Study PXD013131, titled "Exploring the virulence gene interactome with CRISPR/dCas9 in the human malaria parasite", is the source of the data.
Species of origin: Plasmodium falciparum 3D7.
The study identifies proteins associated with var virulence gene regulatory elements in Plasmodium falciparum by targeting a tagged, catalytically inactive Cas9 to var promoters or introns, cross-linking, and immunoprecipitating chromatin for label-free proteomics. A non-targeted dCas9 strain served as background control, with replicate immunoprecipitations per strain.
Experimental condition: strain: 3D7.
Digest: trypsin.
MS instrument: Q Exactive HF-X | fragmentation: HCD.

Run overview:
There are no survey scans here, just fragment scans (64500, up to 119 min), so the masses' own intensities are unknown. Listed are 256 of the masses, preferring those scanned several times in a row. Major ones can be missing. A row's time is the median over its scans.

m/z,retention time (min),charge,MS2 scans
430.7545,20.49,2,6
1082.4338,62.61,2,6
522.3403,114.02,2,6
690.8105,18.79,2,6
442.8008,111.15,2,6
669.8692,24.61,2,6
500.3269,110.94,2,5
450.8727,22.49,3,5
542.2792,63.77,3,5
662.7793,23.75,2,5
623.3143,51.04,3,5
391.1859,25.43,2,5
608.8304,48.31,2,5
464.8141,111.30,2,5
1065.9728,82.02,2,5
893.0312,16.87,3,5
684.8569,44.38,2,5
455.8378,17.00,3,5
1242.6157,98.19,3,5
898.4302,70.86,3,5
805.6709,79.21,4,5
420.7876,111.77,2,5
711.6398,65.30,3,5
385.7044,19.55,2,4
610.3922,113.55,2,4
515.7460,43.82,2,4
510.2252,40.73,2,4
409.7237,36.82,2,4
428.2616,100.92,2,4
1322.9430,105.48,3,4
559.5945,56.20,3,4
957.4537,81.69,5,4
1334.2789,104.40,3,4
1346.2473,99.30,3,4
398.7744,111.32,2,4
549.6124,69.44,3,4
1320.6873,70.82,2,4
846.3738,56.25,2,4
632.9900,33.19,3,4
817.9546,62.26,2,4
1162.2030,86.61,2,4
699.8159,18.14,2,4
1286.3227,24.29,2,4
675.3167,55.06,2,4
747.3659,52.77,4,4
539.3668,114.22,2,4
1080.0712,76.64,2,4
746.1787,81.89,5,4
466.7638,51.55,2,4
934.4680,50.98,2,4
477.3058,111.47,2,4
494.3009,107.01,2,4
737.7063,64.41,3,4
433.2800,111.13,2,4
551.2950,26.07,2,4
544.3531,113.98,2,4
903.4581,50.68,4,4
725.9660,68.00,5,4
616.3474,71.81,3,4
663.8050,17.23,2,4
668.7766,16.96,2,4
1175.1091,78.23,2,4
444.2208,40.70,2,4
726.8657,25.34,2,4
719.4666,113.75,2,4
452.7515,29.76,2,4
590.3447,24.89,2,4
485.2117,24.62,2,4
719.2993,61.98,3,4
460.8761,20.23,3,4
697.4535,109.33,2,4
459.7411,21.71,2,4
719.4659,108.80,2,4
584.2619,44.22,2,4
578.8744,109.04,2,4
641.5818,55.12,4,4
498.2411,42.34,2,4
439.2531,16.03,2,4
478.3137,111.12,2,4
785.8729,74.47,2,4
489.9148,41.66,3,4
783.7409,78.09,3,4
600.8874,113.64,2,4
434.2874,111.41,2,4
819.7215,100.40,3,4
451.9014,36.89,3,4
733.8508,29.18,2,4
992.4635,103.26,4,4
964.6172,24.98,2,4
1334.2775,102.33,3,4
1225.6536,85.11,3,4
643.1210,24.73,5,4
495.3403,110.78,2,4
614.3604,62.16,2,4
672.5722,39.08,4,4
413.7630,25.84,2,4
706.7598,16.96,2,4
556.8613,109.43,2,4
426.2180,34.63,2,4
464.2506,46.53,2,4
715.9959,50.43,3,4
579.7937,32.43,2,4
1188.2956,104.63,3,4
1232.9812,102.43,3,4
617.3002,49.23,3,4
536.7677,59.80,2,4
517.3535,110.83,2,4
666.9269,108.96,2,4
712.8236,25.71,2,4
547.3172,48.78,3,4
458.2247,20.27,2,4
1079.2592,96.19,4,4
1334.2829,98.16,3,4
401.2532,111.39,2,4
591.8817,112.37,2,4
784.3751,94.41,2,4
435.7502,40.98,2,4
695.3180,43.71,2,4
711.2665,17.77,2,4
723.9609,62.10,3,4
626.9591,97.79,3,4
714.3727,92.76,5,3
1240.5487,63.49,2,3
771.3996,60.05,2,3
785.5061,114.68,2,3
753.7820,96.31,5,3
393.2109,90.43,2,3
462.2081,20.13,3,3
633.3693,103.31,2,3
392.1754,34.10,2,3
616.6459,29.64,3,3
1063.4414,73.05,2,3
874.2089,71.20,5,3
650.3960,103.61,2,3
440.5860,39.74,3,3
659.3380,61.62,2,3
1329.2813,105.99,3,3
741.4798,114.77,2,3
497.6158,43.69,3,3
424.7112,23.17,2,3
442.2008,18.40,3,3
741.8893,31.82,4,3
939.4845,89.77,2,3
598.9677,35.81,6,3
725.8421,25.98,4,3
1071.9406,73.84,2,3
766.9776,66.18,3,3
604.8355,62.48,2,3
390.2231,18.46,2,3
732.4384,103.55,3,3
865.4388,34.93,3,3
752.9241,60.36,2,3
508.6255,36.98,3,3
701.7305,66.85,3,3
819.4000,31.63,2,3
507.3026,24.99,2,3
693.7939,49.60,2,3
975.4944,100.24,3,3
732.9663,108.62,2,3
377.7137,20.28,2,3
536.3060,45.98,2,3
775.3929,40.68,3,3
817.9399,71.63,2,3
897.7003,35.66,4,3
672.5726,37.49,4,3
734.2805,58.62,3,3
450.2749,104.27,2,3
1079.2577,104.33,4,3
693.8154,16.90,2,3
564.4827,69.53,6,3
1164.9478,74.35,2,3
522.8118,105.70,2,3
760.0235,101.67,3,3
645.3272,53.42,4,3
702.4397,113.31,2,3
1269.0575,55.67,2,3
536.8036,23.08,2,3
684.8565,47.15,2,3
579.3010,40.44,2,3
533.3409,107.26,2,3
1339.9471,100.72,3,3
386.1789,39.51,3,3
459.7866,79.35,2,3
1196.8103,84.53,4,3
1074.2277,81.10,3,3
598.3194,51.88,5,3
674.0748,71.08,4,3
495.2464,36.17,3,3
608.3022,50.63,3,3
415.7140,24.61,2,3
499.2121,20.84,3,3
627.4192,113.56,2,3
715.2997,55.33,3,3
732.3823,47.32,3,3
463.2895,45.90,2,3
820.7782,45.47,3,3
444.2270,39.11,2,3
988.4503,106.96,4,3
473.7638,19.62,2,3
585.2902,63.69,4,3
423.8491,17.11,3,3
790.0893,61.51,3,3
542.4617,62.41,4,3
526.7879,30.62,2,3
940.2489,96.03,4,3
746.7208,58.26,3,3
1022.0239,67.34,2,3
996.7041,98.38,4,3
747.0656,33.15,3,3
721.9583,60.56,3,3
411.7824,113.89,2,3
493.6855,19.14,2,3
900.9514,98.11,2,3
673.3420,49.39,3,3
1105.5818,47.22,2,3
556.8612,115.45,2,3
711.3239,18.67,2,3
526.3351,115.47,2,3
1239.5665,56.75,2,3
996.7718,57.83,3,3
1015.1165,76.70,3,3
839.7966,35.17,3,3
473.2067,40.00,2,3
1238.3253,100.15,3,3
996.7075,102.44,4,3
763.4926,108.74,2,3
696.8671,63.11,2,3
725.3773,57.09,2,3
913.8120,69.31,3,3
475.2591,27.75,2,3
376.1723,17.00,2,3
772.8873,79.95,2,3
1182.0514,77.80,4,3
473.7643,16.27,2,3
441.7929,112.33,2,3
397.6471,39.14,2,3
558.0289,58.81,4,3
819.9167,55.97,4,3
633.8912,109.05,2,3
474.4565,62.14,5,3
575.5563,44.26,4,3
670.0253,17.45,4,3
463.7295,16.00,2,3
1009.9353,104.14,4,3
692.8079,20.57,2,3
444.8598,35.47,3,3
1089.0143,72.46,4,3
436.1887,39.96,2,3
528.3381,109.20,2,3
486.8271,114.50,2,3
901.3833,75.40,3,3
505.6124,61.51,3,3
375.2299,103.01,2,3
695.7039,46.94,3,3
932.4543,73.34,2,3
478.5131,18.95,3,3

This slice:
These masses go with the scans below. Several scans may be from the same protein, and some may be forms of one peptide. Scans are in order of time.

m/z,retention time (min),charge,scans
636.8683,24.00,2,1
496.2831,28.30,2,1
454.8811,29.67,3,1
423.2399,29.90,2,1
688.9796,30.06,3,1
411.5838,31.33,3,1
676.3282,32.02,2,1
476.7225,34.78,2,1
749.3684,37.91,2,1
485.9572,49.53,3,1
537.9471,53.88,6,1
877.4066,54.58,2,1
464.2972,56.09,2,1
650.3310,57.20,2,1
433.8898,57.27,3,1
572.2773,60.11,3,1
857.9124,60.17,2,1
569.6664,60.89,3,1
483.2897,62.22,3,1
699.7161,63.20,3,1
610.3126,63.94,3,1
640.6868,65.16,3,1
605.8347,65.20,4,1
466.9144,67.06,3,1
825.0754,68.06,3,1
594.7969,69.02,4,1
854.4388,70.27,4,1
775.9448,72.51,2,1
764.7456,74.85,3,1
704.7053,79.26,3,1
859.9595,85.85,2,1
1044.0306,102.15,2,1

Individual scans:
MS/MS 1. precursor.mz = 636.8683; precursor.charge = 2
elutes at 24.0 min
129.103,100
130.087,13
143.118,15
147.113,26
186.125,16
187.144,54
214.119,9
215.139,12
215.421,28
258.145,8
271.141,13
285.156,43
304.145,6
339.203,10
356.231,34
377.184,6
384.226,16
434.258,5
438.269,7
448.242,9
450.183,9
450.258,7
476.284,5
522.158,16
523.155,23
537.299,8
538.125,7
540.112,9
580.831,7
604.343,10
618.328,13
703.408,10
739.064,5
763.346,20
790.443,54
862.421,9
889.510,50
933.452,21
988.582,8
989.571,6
Rank 1: IGNVVSVQSNKK (confident, 99%)
What each peak is: y1 +K = 147.113, y4 +SNK = 476.284, y5 +Q = 604.343, y6 +V = 703.408, y7 +S = 790.443, y8 +V = 889.510, y9 +V = 988.582, b3 +IGN = 285.156, b4 +V = 384.226, y1-H2O = 129.103, y1-NH3 = 130.087, a2 = 143.118, a4 = 356.231, int GNV = 271.141

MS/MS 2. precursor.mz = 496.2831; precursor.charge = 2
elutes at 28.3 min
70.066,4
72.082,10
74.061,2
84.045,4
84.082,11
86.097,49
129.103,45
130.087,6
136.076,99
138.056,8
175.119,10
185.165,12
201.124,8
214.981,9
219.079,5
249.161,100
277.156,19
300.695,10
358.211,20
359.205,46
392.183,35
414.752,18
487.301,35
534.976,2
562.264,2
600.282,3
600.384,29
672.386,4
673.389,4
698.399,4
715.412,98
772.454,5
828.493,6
Rank 1: YIDIKPSR (confident, 99%)
What each peak is: y1 +R = 175.119, y3 +PS = 359.205, y4 +K = 487.301, y5 +I = 600.384, y5^2 = 300.695, y6 +D = 715.412, y6^2 = 358.211, y7 +I = 828.493, y7^2 = 414.752, b2 +YI = 277.156, b3 +D = 392.183, a2 = 249.161, imm(P) = 70.066, imm(K-NH3) = 84.082, imm(L/I) = 86.097, imm(Y) = 136.076

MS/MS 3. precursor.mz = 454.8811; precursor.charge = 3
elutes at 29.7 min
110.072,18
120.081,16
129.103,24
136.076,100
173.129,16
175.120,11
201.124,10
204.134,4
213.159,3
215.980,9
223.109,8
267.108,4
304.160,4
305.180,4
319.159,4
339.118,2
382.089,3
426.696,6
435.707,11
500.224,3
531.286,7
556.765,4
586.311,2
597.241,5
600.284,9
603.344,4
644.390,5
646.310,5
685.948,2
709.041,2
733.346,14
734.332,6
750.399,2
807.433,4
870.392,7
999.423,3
Rank 1: YSLEHSDNIER (confident, 99%)
What each peak is: y1 +R = 175.120, y2 +E = 304.160, y4 +NI = 531.286, y5 +D = 646.310, y6 +S = 733.346, y7 +H = 870.392, y7^2 = 435.707, y8^2 +E = 500.224, y9^2 +L = 556.765, y10^2 +S = 600.284, y7-H2O^2 = 426.696, a2 = 223.109, int SL-CO = 173.129, int SL = 201.124, int EH = 267.108, imm(H) = 110.072, imm(Y) = 136.076

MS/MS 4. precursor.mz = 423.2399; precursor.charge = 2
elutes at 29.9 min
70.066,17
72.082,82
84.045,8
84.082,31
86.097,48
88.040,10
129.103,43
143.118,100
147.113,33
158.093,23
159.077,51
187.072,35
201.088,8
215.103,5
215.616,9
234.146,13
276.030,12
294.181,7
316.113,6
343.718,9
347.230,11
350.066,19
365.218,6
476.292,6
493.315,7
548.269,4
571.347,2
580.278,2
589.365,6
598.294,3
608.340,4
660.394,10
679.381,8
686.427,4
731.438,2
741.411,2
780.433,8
Rank 1: NAAEILSK (confident, 99%)
What each peak is: y1 +K = 147.113, y2 +S = 234.146, y3 +L = 347.230, y5 +EI = 589.365, y6 +A = 660.394, y7 +A = 731.438, y1-H2O = 129.103, y5-H2O = 571.347, a2 = 158.093, imm(E-H2O) = 84.045, imm(K-NH3) = 84.082, imm(L/I) = 86.097

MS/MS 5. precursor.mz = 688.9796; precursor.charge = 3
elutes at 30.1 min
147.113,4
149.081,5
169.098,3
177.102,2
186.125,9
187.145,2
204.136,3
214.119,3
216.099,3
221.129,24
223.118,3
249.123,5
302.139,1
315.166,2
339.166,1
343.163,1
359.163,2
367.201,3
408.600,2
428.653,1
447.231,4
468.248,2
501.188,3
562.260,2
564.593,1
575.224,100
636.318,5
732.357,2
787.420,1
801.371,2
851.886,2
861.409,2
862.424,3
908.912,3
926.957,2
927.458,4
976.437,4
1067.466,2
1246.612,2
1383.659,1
Rank 1: TFNTNEYKDQQNNTYGK (confident, 99%)
What each peak is: y1 +K = 147.113, y2 +G = 204.136, y3 +Y = 367.201, y4 +T = 468.248, y9 = 1067.466, y13^2 = 801.371, y14^2 +T = 851.886, y15^2 +N = 908.912, b2 +TF = 249.123, y2-H2O = 186.125, a2 = 221.129

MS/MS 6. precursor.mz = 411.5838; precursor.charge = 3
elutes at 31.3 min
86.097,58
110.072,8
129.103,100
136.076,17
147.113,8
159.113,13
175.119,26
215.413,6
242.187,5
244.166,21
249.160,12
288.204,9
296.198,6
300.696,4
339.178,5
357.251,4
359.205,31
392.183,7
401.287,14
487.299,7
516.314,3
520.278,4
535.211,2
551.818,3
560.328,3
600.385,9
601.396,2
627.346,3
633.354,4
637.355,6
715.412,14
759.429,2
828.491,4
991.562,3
Relative to scan 2, the neutral mass is about 241.18 Da heavier. Recurring here: scan 2's y1, y3, y4, y5, y5^2, y6 and y7.
Rank 1: IKYIDIKPSR (confident, 99%)
What each peak is: y1 +R = 175.119, y3 +PS = 359.205, y4 +K = 487.299, y5 +I = 600.385, y5^2 = 300.696, y6 +D = 715.412, y7 +I = 828.491, y8 +Y = 991.562, y9^2 +K = 560.328, b2 +IK = 242.187, y9-NH3^2 = 551.818, int YID = 392.183, int KYID = 520.278, imm(L/I) = 86.097, imm(Y) = 136.076

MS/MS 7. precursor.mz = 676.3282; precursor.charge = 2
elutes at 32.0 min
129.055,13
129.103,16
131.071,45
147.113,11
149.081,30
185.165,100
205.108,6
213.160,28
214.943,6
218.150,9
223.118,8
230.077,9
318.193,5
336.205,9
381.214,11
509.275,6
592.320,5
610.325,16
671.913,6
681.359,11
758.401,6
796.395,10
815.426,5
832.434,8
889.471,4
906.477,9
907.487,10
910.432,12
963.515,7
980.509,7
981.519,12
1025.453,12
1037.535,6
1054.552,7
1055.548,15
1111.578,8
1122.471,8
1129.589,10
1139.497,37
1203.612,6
Rank 1: VINDNDATQYAK (confident, 99%)
What each peak is: y1 +K = 147.113, y2 +A = 218.150, y3 +Y = 381.214, y4 +Q = 509.275, y5 +T = 610.325, y6 +A = 681.359, y7 +D = 796.395, y8 +N = 910.432, y9 +D = 1025.453, y10 +N = 1139.497, b2 +VI = 213.160, y1-H2O = 129.103, y5-H2O = 592.320, y10-NH3 = 1122.471, a2 = 185.165, int ND = 230.077

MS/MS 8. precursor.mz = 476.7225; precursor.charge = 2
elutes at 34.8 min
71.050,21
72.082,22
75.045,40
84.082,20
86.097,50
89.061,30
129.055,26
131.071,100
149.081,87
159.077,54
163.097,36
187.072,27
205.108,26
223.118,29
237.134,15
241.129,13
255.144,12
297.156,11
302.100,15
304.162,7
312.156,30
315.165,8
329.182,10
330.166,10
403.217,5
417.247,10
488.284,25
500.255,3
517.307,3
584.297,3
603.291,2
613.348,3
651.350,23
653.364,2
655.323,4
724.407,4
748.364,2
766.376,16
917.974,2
Rank 1: DADYAIER (confident, 99%)
What each peak is: y2 +ER = 304.162, y3 +I = 417.247, y4 +A = 488.284, y5 +Y = 651.350, y6 +D = 766.376, b2 +DA = 187.072, b3 +D = 302.100, y6-H2O = 748.364, a2 = 159.077, imm(L/I) = 86.097

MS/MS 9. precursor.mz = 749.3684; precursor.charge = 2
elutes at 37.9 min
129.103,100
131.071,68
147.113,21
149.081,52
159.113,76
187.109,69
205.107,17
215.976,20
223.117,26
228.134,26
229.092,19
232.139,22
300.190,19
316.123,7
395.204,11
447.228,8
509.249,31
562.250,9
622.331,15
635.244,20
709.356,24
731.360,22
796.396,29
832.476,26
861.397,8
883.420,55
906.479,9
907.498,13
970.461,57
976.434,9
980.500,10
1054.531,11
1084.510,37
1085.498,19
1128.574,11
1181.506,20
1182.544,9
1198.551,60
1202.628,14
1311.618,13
Rank 1: SVINNSSSSINYGR (confident, 99%)
What each peak is: y2 +GR = 232.139, y3 +Y = 395.204, y4 +N = 509.249, y5 +I = 622.331, y6 +S = 709.356, y7 +S = 796.396, y8 +S = 883.420, y9 +S = 970.461, y10 +N = 1084.510, y11 +N = 1198.551, y12 +I = 1311.618, b2 +SV = 187.109, b3 +I = 300.190, y11-NH3 = 1181.506, a2 = 159.113, int IN = 228.134, int NN = 229.092, int NNS = 316.123

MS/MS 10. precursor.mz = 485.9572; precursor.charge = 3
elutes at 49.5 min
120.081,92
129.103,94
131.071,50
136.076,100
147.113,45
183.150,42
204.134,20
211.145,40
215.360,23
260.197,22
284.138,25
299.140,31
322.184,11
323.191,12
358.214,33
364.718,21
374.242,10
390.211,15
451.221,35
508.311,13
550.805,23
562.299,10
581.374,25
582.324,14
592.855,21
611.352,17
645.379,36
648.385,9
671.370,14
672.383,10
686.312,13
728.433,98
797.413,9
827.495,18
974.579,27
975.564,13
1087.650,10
Rank 1: IGTPLFVPEKNIK (confident, 99%)
What each peak is: y1 +K = 147.113, y2 +I = 260.197, y3 +N = 374.242, y6^2 +PEK = 364.718, y7 +V = 827.495, y9 +LF = 1087.650, y10^2 +P = 592.855, b7 = 728.433, y1-H2O = 129.103, b6-H2O = 611.352, int PLF = 358.214, int PEKNI = 582.324, imm(F) = 120.081

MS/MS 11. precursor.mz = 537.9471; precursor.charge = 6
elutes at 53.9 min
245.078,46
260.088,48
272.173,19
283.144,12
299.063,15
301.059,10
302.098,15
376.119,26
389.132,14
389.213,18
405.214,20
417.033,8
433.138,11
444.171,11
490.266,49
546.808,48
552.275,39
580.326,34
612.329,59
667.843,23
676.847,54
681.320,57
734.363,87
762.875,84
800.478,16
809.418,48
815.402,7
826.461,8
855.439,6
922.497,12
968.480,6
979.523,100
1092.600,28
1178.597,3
Rank 1: none found

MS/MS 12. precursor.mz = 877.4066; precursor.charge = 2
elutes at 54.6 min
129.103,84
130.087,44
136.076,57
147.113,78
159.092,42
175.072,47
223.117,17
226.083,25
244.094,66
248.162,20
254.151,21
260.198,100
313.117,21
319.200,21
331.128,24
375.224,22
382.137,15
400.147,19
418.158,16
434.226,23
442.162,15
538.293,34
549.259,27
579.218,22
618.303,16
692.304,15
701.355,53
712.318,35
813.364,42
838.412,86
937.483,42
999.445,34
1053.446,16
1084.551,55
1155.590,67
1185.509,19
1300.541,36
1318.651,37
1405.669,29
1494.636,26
Rank 1: SSSSSYAFVHYYDLK (confident, 99%)
What each peak is: y1 +K = 147.113, y2 +L = 260.198, y3 +D = 375.224, y4 +Y = 538.293, y5 +Y = 701.355, y6 +H = 838.412, y7 +V = 937.483, y8 +F = 1084.551, y9 +A = 1155.590, y10 +Y = 1318.651, y11 +S = 1405.669, b2 +SS = 175.072, b13 = 1494.636, y1-H2O = 129.103, y1-NH3 = 130.087, b3-H2O = 244.094, b4-H2O = 331.128, b5-H2O = 418.158, int YYD = 442.162, int HYYD = 579.218, imm(Y) = 136.076

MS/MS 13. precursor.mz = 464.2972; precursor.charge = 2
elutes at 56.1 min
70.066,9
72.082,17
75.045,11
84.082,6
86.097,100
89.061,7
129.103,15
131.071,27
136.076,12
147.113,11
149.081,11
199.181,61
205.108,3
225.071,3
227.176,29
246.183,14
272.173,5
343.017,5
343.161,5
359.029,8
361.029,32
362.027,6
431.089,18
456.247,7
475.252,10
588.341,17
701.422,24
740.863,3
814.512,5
Rank 1: LLILNDVK (confident, 99%)
What each peak is: y1 +K = 147.113, y2 +V = 246.183, y4 +ND = 475.252, y5 +L = 588.341, y6 +I = 701.422, y7 +L = 814.512, b2 +LL = 227.176, y1-H2O = 129.103, a2 = 199.181, int LND = 343.161, int ILND = 456.247, imm(V) = 72.082, imm(K-NH3) = 84.082, imm(L/I) = 86.097

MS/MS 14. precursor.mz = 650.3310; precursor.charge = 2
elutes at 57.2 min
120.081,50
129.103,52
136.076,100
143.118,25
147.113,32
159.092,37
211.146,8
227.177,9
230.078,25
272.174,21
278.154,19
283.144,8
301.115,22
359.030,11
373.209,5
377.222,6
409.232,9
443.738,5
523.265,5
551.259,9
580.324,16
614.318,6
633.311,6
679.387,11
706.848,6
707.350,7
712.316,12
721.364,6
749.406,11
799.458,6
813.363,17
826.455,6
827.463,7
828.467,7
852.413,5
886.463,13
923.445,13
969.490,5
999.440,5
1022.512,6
Rank 1: NDALHVAMAVMK (confident, 99%)
What each peak is: y1 +K = 147.113, y2 +M = 278.154, y3 +V = 377.222, y7 = 749.406, y8 +H = 886.463, y8^2 = 443.738, b2 +ND = 230.078, b3 +A = 301.115, b5 +LH = 551.259, b7 +VA = 721.364, b8 +M = 852.413, b9 +A = 923.445, b10 +V = 1022.512, y1-H2O = 129.103, a5 = 523.265

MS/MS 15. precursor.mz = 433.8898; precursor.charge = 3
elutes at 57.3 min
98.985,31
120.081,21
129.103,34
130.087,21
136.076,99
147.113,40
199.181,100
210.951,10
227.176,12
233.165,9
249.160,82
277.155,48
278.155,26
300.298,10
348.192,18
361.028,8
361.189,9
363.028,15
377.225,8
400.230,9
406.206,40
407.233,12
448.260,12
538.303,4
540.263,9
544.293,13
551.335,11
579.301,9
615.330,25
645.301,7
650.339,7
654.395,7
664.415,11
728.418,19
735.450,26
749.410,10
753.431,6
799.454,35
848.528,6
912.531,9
The same neutral mass as scan 14, in a different charge state and at about the same time. The peaks in common include that scan's y1, y2, y3 and y7.
Rank 1: NDALHVAMAVMK (confident, 99%)
What each peak is: y1 +K = 147.113, y2 +M = 278.155, y3 +V = 377.225, y4 +A = 448.260, y5 +M = 579.301, y7 +VA = 749.410, b6 = 650.339, b7^2 +A = 361.189, y1-H2O = 129.103, y1-NH3 = 130.087

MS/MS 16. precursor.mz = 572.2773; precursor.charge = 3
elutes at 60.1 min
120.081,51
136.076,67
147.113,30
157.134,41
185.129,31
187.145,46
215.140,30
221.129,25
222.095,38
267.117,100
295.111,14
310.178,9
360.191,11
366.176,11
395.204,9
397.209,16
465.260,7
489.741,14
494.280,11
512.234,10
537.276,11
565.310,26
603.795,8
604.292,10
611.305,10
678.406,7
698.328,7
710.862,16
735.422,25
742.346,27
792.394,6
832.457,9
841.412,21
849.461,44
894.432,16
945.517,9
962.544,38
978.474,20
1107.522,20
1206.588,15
Rank 1: MYTIVEHVMVDSYK (confident, 99%)
What each peak is: y1 +K = 147.113, y2 +Y = 310.178, y3 +S = 397.209, y4 +D = 512.234, y5 +V = 611.305, y6 +M = 742.346, y7 +V = 841.412, y8 +H = 978.474, y8^2 = 489.741, y9 +E = 1107.522, y10 +V = 1206.588, y10^2 = 603.795, y12^2 +TI = 710.862, y13^2 +Y = 792.394, b2 +MY = 295.111, a2 = 267.117, int TI-CO = 187.145, int TI = 215.140, int VEH = 366.176, imm(Y) = 136.076, y10^2+i = 604.292

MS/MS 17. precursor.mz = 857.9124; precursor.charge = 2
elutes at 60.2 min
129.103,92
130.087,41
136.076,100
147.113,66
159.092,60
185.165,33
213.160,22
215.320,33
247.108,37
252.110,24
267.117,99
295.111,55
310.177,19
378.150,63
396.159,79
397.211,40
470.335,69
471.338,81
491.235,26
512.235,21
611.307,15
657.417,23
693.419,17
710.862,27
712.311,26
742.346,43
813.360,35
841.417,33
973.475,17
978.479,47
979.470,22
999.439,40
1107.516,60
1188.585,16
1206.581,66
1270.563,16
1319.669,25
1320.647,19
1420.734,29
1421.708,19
Same neutral mass as scan 16, in a different charge state and at about the same time. Shared peaks include scan 16's y4, y5, y6, y7, y8, y9, y10 and y12^2.
Rank 1: MYTIVEHVMVDSYK (confident, 99%)
What each peak is: y1 +K = 147.113, y2 +Y = 310.177, y3 +S = 397.211, y4 +D = 512.235, y5 +V = 611.307, y6 +M = 742.346, y7 +V = 841.417, y8 +H = 978.479, y9 +E = 1107.516, y10 +V = 1206.581, y11 +I = 1319.669, y12^2 +T = 710.862, b2 +MY = 295.111, b3 +T = 396.159, b8 = 973.475, y1-H2O = 129.103, y1-NH3 = 130.087, y10-H2O = 1188.585, b3-H2O = 378.150, b4-H2O = 491.235, a2 = 267.117, int IV-CO = 185.165, int IV = 213.160, imm(Y) = 136.076

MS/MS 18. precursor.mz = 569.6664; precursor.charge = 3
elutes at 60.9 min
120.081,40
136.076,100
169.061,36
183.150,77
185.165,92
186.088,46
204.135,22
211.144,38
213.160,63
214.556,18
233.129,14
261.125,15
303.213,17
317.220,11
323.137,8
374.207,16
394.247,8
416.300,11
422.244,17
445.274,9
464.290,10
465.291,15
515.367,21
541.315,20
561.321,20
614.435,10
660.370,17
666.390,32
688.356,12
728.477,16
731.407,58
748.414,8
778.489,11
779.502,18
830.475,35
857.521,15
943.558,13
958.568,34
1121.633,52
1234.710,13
Rank 1: VLYPIYTENVVLKR (confident, 99%)
What each peak is: y2 +KR = 303.213, y3 +L = 416.300, y4 +V = 515.367, y5 +V = 614.435, y6 +N = 728.477, y7 +E = 857.521, y8 +T = 958.568, y9 +Y = 1121.633, y9^2 = 561.321, y10 +I = 1234.710, y11^2 +P = 666.390, b2 +VL = 213.160, b6-H2O = 731.407, a2 = 185.165, int PI-CO = 183.150, int PI = 211.144, int YP-CO = 233.129, int YP = 261.125, int LYP = 374.207, imm(Y) = 136.076

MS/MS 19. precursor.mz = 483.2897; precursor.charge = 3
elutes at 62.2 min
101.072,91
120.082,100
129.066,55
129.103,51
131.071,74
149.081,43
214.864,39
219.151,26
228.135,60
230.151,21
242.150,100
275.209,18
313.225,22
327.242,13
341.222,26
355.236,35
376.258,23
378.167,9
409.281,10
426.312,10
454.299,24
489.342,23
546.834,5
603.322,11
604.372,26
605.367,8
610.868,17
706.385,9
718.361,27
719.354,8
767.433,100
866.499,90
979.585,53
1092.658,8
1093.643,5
Rank 1: GAVGALLVYDITKK (confident, 99%)
What each peak is: y2 +KK = 275.209, y3 +T = 376.258, y4 +I = 489.342, y5 +D = 604.372, y6 +Y = 767.433, y7 +V = 866.499, y8 +L = 979.585, y9^2 +L = 546.834, y11^2 +GA = 610.868, b2 +GA = 129.066, b3 +V = 228.135, y1-H2O = 129.103, a2 = 101.072, int TK = 230.151, int GAL = 242.150, int VGAL = 341.222, int GALL = 355.236, int VYD = 378.167

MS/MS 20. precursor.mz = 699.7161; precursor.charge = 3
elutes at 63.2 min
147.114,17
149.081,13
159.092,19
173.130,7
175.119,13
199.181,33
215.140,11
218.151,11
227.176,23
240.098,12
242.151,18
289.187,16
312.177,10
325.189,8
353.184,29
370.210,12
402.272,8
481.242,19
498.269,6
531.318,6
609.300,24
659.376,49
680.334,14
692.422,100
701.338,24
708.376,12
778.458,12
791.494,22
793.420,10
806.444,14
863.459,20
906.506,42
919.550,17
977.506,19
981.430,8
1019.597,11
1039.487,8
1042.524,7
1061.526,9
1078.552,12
Rank 1: LLITHEAQLTNGFGAEIAAK (confident, 99%)
What each peak is: y1 +K = 147.114, y2 +A = 218.151, y3 +A = 289.187, y4 +I = 402.272, y5 +E = 531.318, y7 +GA = 659.376, y8 +F = 806.444, y9 +G = 863.459, y10 +N = 977.506, y11 +T = 1078.552, b2 +LL = 227.176, b7 = 778.458, b8 +Q = 906.506, b9 +L = 1019.597, y11-NH3 = 1061.526, a2 = 199.181, int IT = 215.140, int QL = 242.151, int ITHE = 481.242

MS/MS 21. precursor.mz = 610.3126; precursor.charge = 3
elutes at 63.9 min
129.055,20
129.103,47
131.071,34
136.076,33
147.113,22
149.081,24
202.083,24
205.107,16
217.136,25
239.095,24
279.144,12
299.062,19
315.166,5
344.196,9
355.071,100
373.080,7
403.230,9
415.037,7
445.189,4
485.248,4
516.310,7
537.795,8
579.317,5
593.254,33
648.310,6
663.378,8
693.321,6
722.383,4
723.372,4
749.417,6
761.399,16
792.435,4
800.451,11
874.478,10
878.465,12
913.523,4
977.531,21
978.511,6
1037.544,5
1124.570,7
Rank 1: SNILNYSYILYSHNK (confident, 99%)
What each peak is: y1 +K = 147.113, y4 +SHN = 485.248, y5 +Y = 648.310, y6 +L = 761.399, y7 +I = 874.478, y8 +Y = 1037.544, y9 +S = 1124.570, b2 +SN = 202.083, b3 +I = 315.166, y1-H2O = 129.103, imm(Y) = 136.076

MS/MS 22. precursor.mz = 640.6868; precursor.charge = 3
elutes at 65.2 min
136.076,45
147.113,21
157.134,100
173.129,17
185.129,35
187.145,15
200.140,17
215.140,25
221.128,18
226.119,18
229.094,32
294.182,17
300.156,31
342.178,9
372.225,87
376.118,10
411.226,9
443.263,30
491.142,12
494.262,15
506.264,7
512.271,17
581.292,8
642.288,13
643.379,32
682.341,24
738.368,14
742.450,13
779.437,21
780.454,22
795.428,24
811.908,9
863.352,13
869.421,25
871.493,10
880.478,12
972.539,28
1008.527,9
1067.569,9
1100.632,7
Rank 1: NNLTIIDKNVLTSAEFK (confident, 99%)
What each peak is: y1 +K = 147.113, y2 +F = 294.182, y4 +AE = 494.262, y5 +S = 581.292, y6 +T = 682.341, y7 +L = 795.428, b2 +NN = 229.094, b3 +L = 342.178

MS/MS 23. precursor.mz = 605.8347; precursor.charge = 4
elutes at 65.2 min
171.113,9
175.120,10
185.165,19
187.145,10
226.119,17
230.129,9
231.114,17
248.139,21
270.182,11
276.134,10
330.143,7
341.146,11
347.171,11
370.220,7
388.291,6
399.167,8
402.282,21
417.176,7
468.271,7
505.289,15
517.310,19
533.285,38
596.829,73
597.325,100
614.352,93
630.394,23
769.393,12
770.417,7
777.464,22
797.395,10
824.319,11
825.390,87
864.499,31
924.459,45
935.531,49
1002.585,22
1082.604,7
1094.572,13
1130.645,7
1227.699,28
Rank 1: RVNYYEVLGVPQDADLTVIKK (probable, 90%)
What each peak is: y3 +IKK = 388.291, y9 = 1002.585, y10 +Q = 1130.645, y11 +P = 1227.699, y11^2 = 614.352, b3 +RVN = 370.220, b4 +Y = 533.285, b6 +YE = 825.390, b7 +V = 924.459, b9 +LG = 1094.572, b10^2 +V = 597.325, a4 = 505.289, a6 = 797.395, int LG = 171.113, int PQ = 226.119, int VLG = 270.182, int PQD = 341.146

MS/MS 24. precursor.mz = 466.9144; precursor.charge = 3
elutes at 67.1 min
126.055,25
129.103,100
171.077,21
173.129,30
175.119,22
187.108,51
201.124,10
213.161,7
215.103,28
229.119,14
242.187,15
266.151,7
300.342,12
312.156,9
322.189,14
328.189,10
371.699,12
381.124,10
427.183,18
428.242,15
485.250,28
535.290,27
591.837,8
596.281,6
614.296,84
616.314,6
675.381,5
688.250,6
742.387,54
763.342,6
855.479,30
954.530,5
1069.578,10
Rank 1: ESIDVLKEYFR (confident, 99%)
What each peak is: y1 +R = 175.119, y2 +F = 322.189, y3 +Y = 485.250, y4 +E = 614.296, y5 +K = 742.387, y5^2 = 371.699, y6 +L = 855.479, y6^2 = 428.242, y7 +V = 954.530, y8 +D = 1069.578, y8^2 = 535.290, y9^2 +I = 591.837, y4-H2O = 596.281, b3-H2O = 312.156, b4-H2O = 427.183, int SI-CO = 173.129, int DV-CO = 187.108, int SI = 201.124, int VL = 213.161, int DV = 215.103, int ID = 229.119, int LK = 242.187, int IDV = 328.189

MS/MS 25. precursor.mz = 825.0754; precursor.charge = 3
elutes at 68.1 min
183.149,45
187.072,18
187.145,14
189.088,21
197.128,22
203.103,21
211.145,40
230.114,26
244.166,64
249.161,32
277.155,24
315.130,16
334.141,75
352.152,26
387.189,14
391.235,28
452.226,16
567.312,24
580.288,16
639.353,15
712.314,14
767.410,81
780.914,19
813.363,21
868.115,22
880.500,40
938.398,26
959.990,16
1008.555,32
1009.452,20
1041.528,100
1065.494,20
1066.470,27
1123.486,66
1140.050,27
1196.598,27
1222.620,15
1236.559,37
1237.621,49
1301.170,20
Rank 1: HTNVQDNEAGGITQQIGATFFPK (confident, 99%)
What each peak is: y2 +PK = 244.166, y3 +F = 391.235, y5 +TF = 639.353, y7 +GA = 767.410, y8 +I = 880.500, y9 +Q = 1008.555, b4 = 452.226, b5 +Q = 580.288, b8 +DNE = 938.398, b9 +A = 1009.452, b10 +G = 1066.470, b11 +G = 1123.486, b12 +I = 1236.559, int GAT = 230.114, int NEA = 315.130

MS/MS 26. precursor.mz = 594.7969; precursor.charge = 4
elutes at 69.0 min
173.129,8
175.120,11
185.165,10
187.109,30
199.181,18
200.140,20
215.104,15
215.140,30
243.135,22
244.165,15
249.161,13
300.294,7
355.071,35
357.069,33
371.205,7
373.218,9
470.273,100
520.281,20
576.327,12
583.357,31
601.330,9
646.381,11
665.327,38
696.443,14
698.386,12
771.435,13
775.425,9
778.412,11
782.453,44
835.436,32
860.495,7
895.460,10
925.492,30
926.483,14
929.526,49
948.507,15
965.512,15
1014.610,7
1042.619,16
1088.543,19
Rank 1: YSLNDHYIFNPSNLDVLHSK (possible, 60%)
What each peak is: y3 +HSK = 371.205, y5 +VL = 583.357, y6 +D = 698.386, y8 +NL = 925.492

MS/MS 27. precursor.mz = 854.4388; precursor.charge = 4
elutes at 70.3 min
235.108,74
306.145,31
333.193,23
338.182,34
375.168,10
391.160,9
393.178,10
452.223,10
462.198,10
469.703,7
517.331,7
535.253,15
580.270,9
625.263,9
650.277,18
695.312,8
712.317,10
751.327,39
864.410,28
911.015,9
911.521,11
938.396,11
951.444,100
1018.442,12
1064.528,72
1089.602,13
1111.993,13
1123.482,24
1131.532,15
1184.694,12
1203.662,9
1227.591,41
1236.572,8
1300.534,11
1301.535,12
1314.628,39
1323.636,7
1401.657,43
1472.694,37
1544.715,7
Rank 1: HTNVQDNEAGGITQQIGATFFPKDVLDKEIK at M+1 (probable, 90%)
What each peak is: y4 = 517.331, y10 = 1184.694, y16^2 = 911.015, y19^2 +TQQ = 1089.602, b4 = 452.223, b6 +QD = 695.312, b8 +NE = 938.396, b8^2 = 469.703, b11 +AGG = 1123.482, b12 +I = 1236.572, y16^2+i = 911.521

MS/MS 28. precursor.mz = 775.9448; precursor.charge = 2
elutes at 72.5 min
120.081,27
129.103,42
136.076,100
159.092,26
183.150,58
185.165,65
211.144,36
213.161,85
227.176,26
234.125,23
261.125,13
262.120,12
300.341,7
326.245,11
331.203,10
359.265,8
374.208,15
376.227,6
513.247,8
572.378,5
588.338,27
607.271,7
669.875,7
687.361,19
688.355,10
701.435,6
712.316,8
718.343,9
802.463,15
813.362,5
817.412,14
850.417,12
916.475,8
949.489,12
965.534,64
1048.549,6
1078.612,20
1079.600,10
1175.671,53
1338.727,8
Against scan 18, this peptide measures about 156.10 Da lighter. Recurring here: that scan's b2. Shifted by that mass: that scan's y4 to 359.265 (y3 here), y6 to 572.378 (y5 here), y8 to 802.463 (y7 here), y9 to 965.534 (y8 here), y10 to 1078.612 (y9 here).
Rank 1: VLYPIYTENVVLK (confident, 99%)
What each peak is: y3 +VLK = 359.265, y5 +NV = 572.378, y7 +TE = 802.463, y8 +Y = 965.534, y9 +I = 1078.612, y10 +P = 1175.671, y10^2 = 588.338, y11 +Y = 1338.727, y11^2 = 669.875, b2 +VL = 213.161, b3 +Y = 376.227, y1-H2O = 129.103, a2 = 185.165, int PI-CO = 183.150, int PI = 211.144, int YP = 261.125, int LYP = 374.208, int PIYTEN = 718.343, imm(Y) = 136.076

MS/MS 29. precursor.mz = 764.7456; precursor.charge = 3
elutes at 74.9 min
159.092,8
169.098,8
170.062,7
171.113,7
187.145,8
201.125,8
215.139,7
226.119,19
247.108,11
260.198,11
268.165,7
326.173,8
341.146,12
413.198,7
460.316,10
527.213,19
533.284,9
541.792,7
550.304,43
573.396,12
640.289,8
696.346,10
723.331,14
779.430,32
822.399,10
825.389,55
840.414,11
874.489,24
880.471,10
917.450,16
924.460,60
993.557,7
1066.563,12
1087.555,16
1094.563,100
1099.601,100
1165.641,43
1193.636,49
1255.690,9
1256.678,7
Relative to scan 23, the neutral mass is about 128.09 Da lighter. Recurring here: scan 23's b4, b6, b7 and b9. Moved by the same mass, divided by the ion's charge: that scan's y3 to 260.198 (y2 here), y9 to 874.489 (y8 here), y11 to 1099.601 (y10 here), y11^2 to 550.304 (y10^2 here).
Rank 1: RVNYYEVLGVPQDADLTVIK (confident, 99%)
What each peak is: y2 +IK = 260.198, y4 +TV = 460.316, y5 +L = 573.396, y8 +DAD = 874.489, y10 +PQ = 1099.601, y10^2 = 550.304, y12 +GV = 1255.690, y16^2 = 880.471, b4 = 533.284, b5 +Y = 696.346, b6 +E = 825.389, b6^2 = 413.198, b7 +V = 924.460, b9 +LG = 1094.563, b10 +V = 1193.636, y10-NH3^2 = 541.792, a9 = 1066.563, a10 = 1165.641, int LG = 171.113, int LT-CO = 187.145, int TV = 201.125, int LT = 215.139, int PQ = 226.119, int PQD = 341.146, int PQDAD = 527.213, int PQDADL = 640.289

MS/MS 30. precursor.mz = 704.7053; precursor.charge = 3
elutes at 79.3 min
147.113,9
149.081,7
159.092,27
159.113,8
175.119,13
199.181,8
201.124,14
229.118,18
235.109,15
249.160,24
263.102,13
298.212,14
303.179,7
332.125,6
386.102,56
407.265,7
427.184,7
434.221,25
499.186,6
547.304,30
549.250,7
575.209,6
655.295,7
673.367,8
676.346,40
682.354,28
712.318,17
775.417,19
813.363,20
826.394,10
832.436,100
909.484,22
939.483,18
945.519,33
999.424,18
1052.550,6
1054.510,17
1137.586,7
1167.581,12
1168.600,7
Rank 1: IDPEAEKEAALLGVEIMQR (confident, 99%)
What each peak is: y1 +R = 175.119, y2 +Q = 303.179, y3 +M = 434.221, y4 +I = 547.304, y5 +E = 676.346, y6 +V = 775.417, y7 +G = 832.436, y8 +L = 945.519, b2 +ID = 229.118, b6 = 655.295, b10 = 1054.510, b11 +L = 1167.581, a2 = 201.124, int ALL = 298.212, int PEAE = 427.184

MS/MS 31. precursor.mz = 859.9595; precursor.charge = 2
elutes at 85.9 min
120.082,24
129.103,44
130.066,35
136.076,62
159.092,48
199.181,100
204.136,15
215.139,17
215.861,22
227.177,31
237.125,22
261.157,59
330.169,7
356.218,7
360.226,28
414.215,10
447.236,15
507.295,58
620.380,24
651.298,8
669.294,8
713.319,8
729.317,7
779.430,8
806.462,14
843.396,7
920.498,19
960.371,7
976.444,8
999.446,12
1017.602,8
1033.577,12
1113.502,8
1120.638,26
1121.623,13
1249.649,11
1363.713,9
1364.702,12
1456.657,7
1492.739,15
Rank 1: LIENESLNWIFVGGK (confident, 99%)
What each peak is: y2 +GK = 204.136, y3 +G = 261.157, y4 +V = 360.226, y5 +F = 507.295, y6 +I = 620.380, y7 +W = 806.462, y8 +N = 920.498, y9 +L = 1033.577, y11 +ES = 1249.649, y12 +N = 1363.713, y13 +E = 1492.739, b2 +LI = 227.177, b3 +E = 356.218, y1-H2O = 129.103, a2 = 199.181, int ESL = 330.169, int LNW = 414.215, imm(F) = 120.082, imm(W) = 159.092

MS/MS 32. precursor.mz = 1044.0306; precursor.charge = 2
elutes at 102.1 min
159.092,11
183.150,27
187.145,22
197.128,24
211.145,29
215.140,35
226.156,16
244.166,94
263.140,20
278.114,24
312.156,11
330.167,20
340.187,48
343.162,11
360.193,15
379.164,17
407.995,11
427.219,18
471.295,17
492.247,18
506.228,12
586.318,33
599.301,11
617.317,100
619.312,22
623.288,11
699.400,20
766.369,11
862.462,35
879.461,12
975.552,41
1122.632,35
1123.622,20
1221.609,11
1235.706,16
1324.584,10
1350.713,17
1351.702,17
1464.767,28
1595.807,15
Rank 1: ITYNMNDLFLYIDNIPK (confident, 99%)
What each peak is: y2 +PK = 244.166, y4 +NI = 471.295, y5 +D = 586.318, y6 +I = 699.400, y7 +Y = 862.462, y8 +L = 975.552, y9 +F = 1122.632, y10 +L = 1235.706, y11 +D = 1350.713, y12 +N = 1464.767, y13 +M = 1595.807, b2 +IT = 215.140, b4 +YN = 492.247, b5 +M = 623.288, y2-H2O = 226.156, b2-H2O = 197.128, b3-H2O = 360.193, a2 = 187.145, int IP-CO = 183.150, int IP = 211.145, int YN = 278.114, int NDL = 343.162, int TYN = 379.164, int YIDN = 506.228

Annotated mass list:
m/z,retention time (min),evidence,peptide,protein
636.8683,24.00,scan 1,IGNVVSVQSNKK,Eukaryotic translation initiation factor 5B (C6KSR8)
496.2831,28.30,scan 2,YIDIKPSR,Serine/arginine-rich splicing factor 4 (Q8IJI0)
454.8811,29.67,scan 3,YSLEHSDNIER,Uncharacterized protein (Q8I5X7)
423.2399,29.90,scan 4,NAAEILSK,3-methyl-2-oxobutanoate dehydrogenase (2-methylpropanoyl-transferring) (Q8I0X1)
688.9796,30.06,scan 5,TFNTNEYKDQQNNTYGK,"Sas10 domain-containing protein, putative (A0A5K1K911)"
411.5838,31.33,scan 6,IKYIDIKPSR,Serine/arginine-rich splicing factor 4 (Q8IJI0)
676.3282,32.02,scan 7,VINDNDATQYAK,Ras-related protein Rab-11A (Q76NM4)
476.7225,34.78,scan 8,DADYAIER,Serine/arginine-rich splicing factor 4 (Q8IJI0)
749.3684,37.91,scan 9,SVINNSSSSINYGR,Eukaryotic translation initiation factor 5B (C6KSR8)
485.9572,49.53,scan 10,IGTPLFVPEKNIK,Eukaryotic translation initiation factor 5B (C6KSR8)
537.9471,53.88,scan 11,no label,-
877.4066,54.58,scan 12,SSSSSYAFVHYYDLK,Serine/arginine-rich splicing factor 4 (Q8IJI0)
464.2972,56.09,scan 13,LLILNDVK,Uncharacterized protein (Q8I5X7)
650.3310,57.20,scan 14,NDALHVAMAVMK,Rhomboid-like protease (Q8I433)
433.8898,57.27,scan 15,NDALHVAMAVMK,Rhomboid-like protease (Q8I433)
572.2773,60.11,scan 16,MYTIVEHVMVDSYK,60S ribosomal protein L31 (Q8I463)
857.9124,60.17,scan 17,MYTIVEHVMVDSYK,60S ribosomal protein L31 (Q8I463)
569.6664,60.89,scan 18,VLYPIYTENVVLKR,Rhomboid-like protease (Q8I433)
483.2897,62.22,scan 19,GAVGALLVYDITKK,Ras-related protein Rab-11A (Q76NM4)
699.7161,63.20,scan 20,LLITHEAQLTNGFGAEIAAK,3-methyl-2-oxobutanoate dehydrogenase (2-methylpropanoyl-transferring) (Q8I0X1)
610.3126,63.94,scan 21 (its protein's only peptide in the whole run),SNILNYSYILYSHNK,"Splicing factor 3A subunit 1, putative (Q8IK93) (rests on one peptide)"
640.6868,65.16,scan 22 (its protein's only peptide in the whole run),NNLTIIDKNVLTSAEFK,ATP-dependent RNA helicase (C6S3H8) (rests on one peptide)
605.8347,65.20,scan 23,RVNYYEVLGVPQDADLTVIKK,Heat shock protein DNAJ homologue Pfj4 (Q7KQK3)
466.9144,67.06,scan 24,ESIDVLKEYFR,Eukaryotic translation initiation factor 5B (C6KSR8)
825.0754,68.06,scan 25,HTNVQDNEAGGITQQIGATFFPK,Eukaryotic translation initiation factor 5B (C6KSR8)
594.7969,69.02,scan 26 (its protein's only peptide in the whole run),YSLNDHYIFNPSNLDVLHSK (uncertain),"Phosphopantetheine adenylyltransferase, putative (Q8IC23), if the peptide is right (rests on one peptide)"
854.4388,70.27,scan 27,HTNVQDNEAGGITQQIGATFFPKDVLDKEIK at M+1,Eukaryotic translation initiation factor 5B (C6KSR8)
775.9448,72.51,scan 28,VLYPIYTENVVLK,Rhomboid-like protease (Q8I433)
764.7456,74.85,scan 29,RVNYYEVLGVPQDADLTVIK,Heat shock protein DNAJ homologue Pfj4 (Q7KQK3)
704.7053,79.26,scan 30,IDPEAEKEAALLGVEIMQR,Eukaryotic translation initiation factor 5B (C6KSR8)
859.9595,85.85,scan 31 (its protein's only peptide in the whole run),LIENESLNWIFVGGK,PFD0725c (rests on one peptide)
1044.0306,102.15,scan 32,ITYNMNDLFLYIDNIPK,Enhancer of rudimentary homolog (Q8IJ30)

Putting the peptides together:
- Scans 1, 9, 10, 24, 25, 27 and 30: 7 peptides of Eukaryotic translation initiation factor 5B (PF3D7_0607000, C6KSR8). These scans cover residues 347-360, 415-445, 802-820, 882-906 and 946-956 of its 977 residues.
- Scans 2, 6, 8 and 12: 4 peptides of Serine/arginine-rich splicing factor 4 (PF3D7_1022400, Q8IJI0). These scans cover residues 38-70 of its 538 residues.
- Scans 3 and 13: 2 peptides of Uncharacterized protein (PF3D7_1206800, Q8I5X7). These scans cover residues 9-16 and 310-320 of its 727 residues.
- Scans 4 and 20: 2 peptides of 3-methyl-2-oxobutanoate dehydrogenase (2-methylpropanoyl-transferring) (PF3D7_0504600, Q8I0X1). These scans cover residues 276-283 and 315-334 of its 381 residues.
- Scans 7 and 19: 2 peptides of Ras-related protein Rab-11A (PF3D7_1320600, Q76NM4). These scans cover residues 84-97 and 134-145 of its 216 residues.
- Scans 14, 15, 18 and 28: 3 peptides of Rhomboid-like protease (PF3D7_0506900, Q8I433). These scans cover residues 369-382 and 652-663 of its 759 residues.
- Scans 23 and 29: 2 peptides of Heat shock protein DNAJ homologue Pfj4 (PF3D7_1211400, Q7KQK3). These scans cover residues 4-24 of its 244 residues.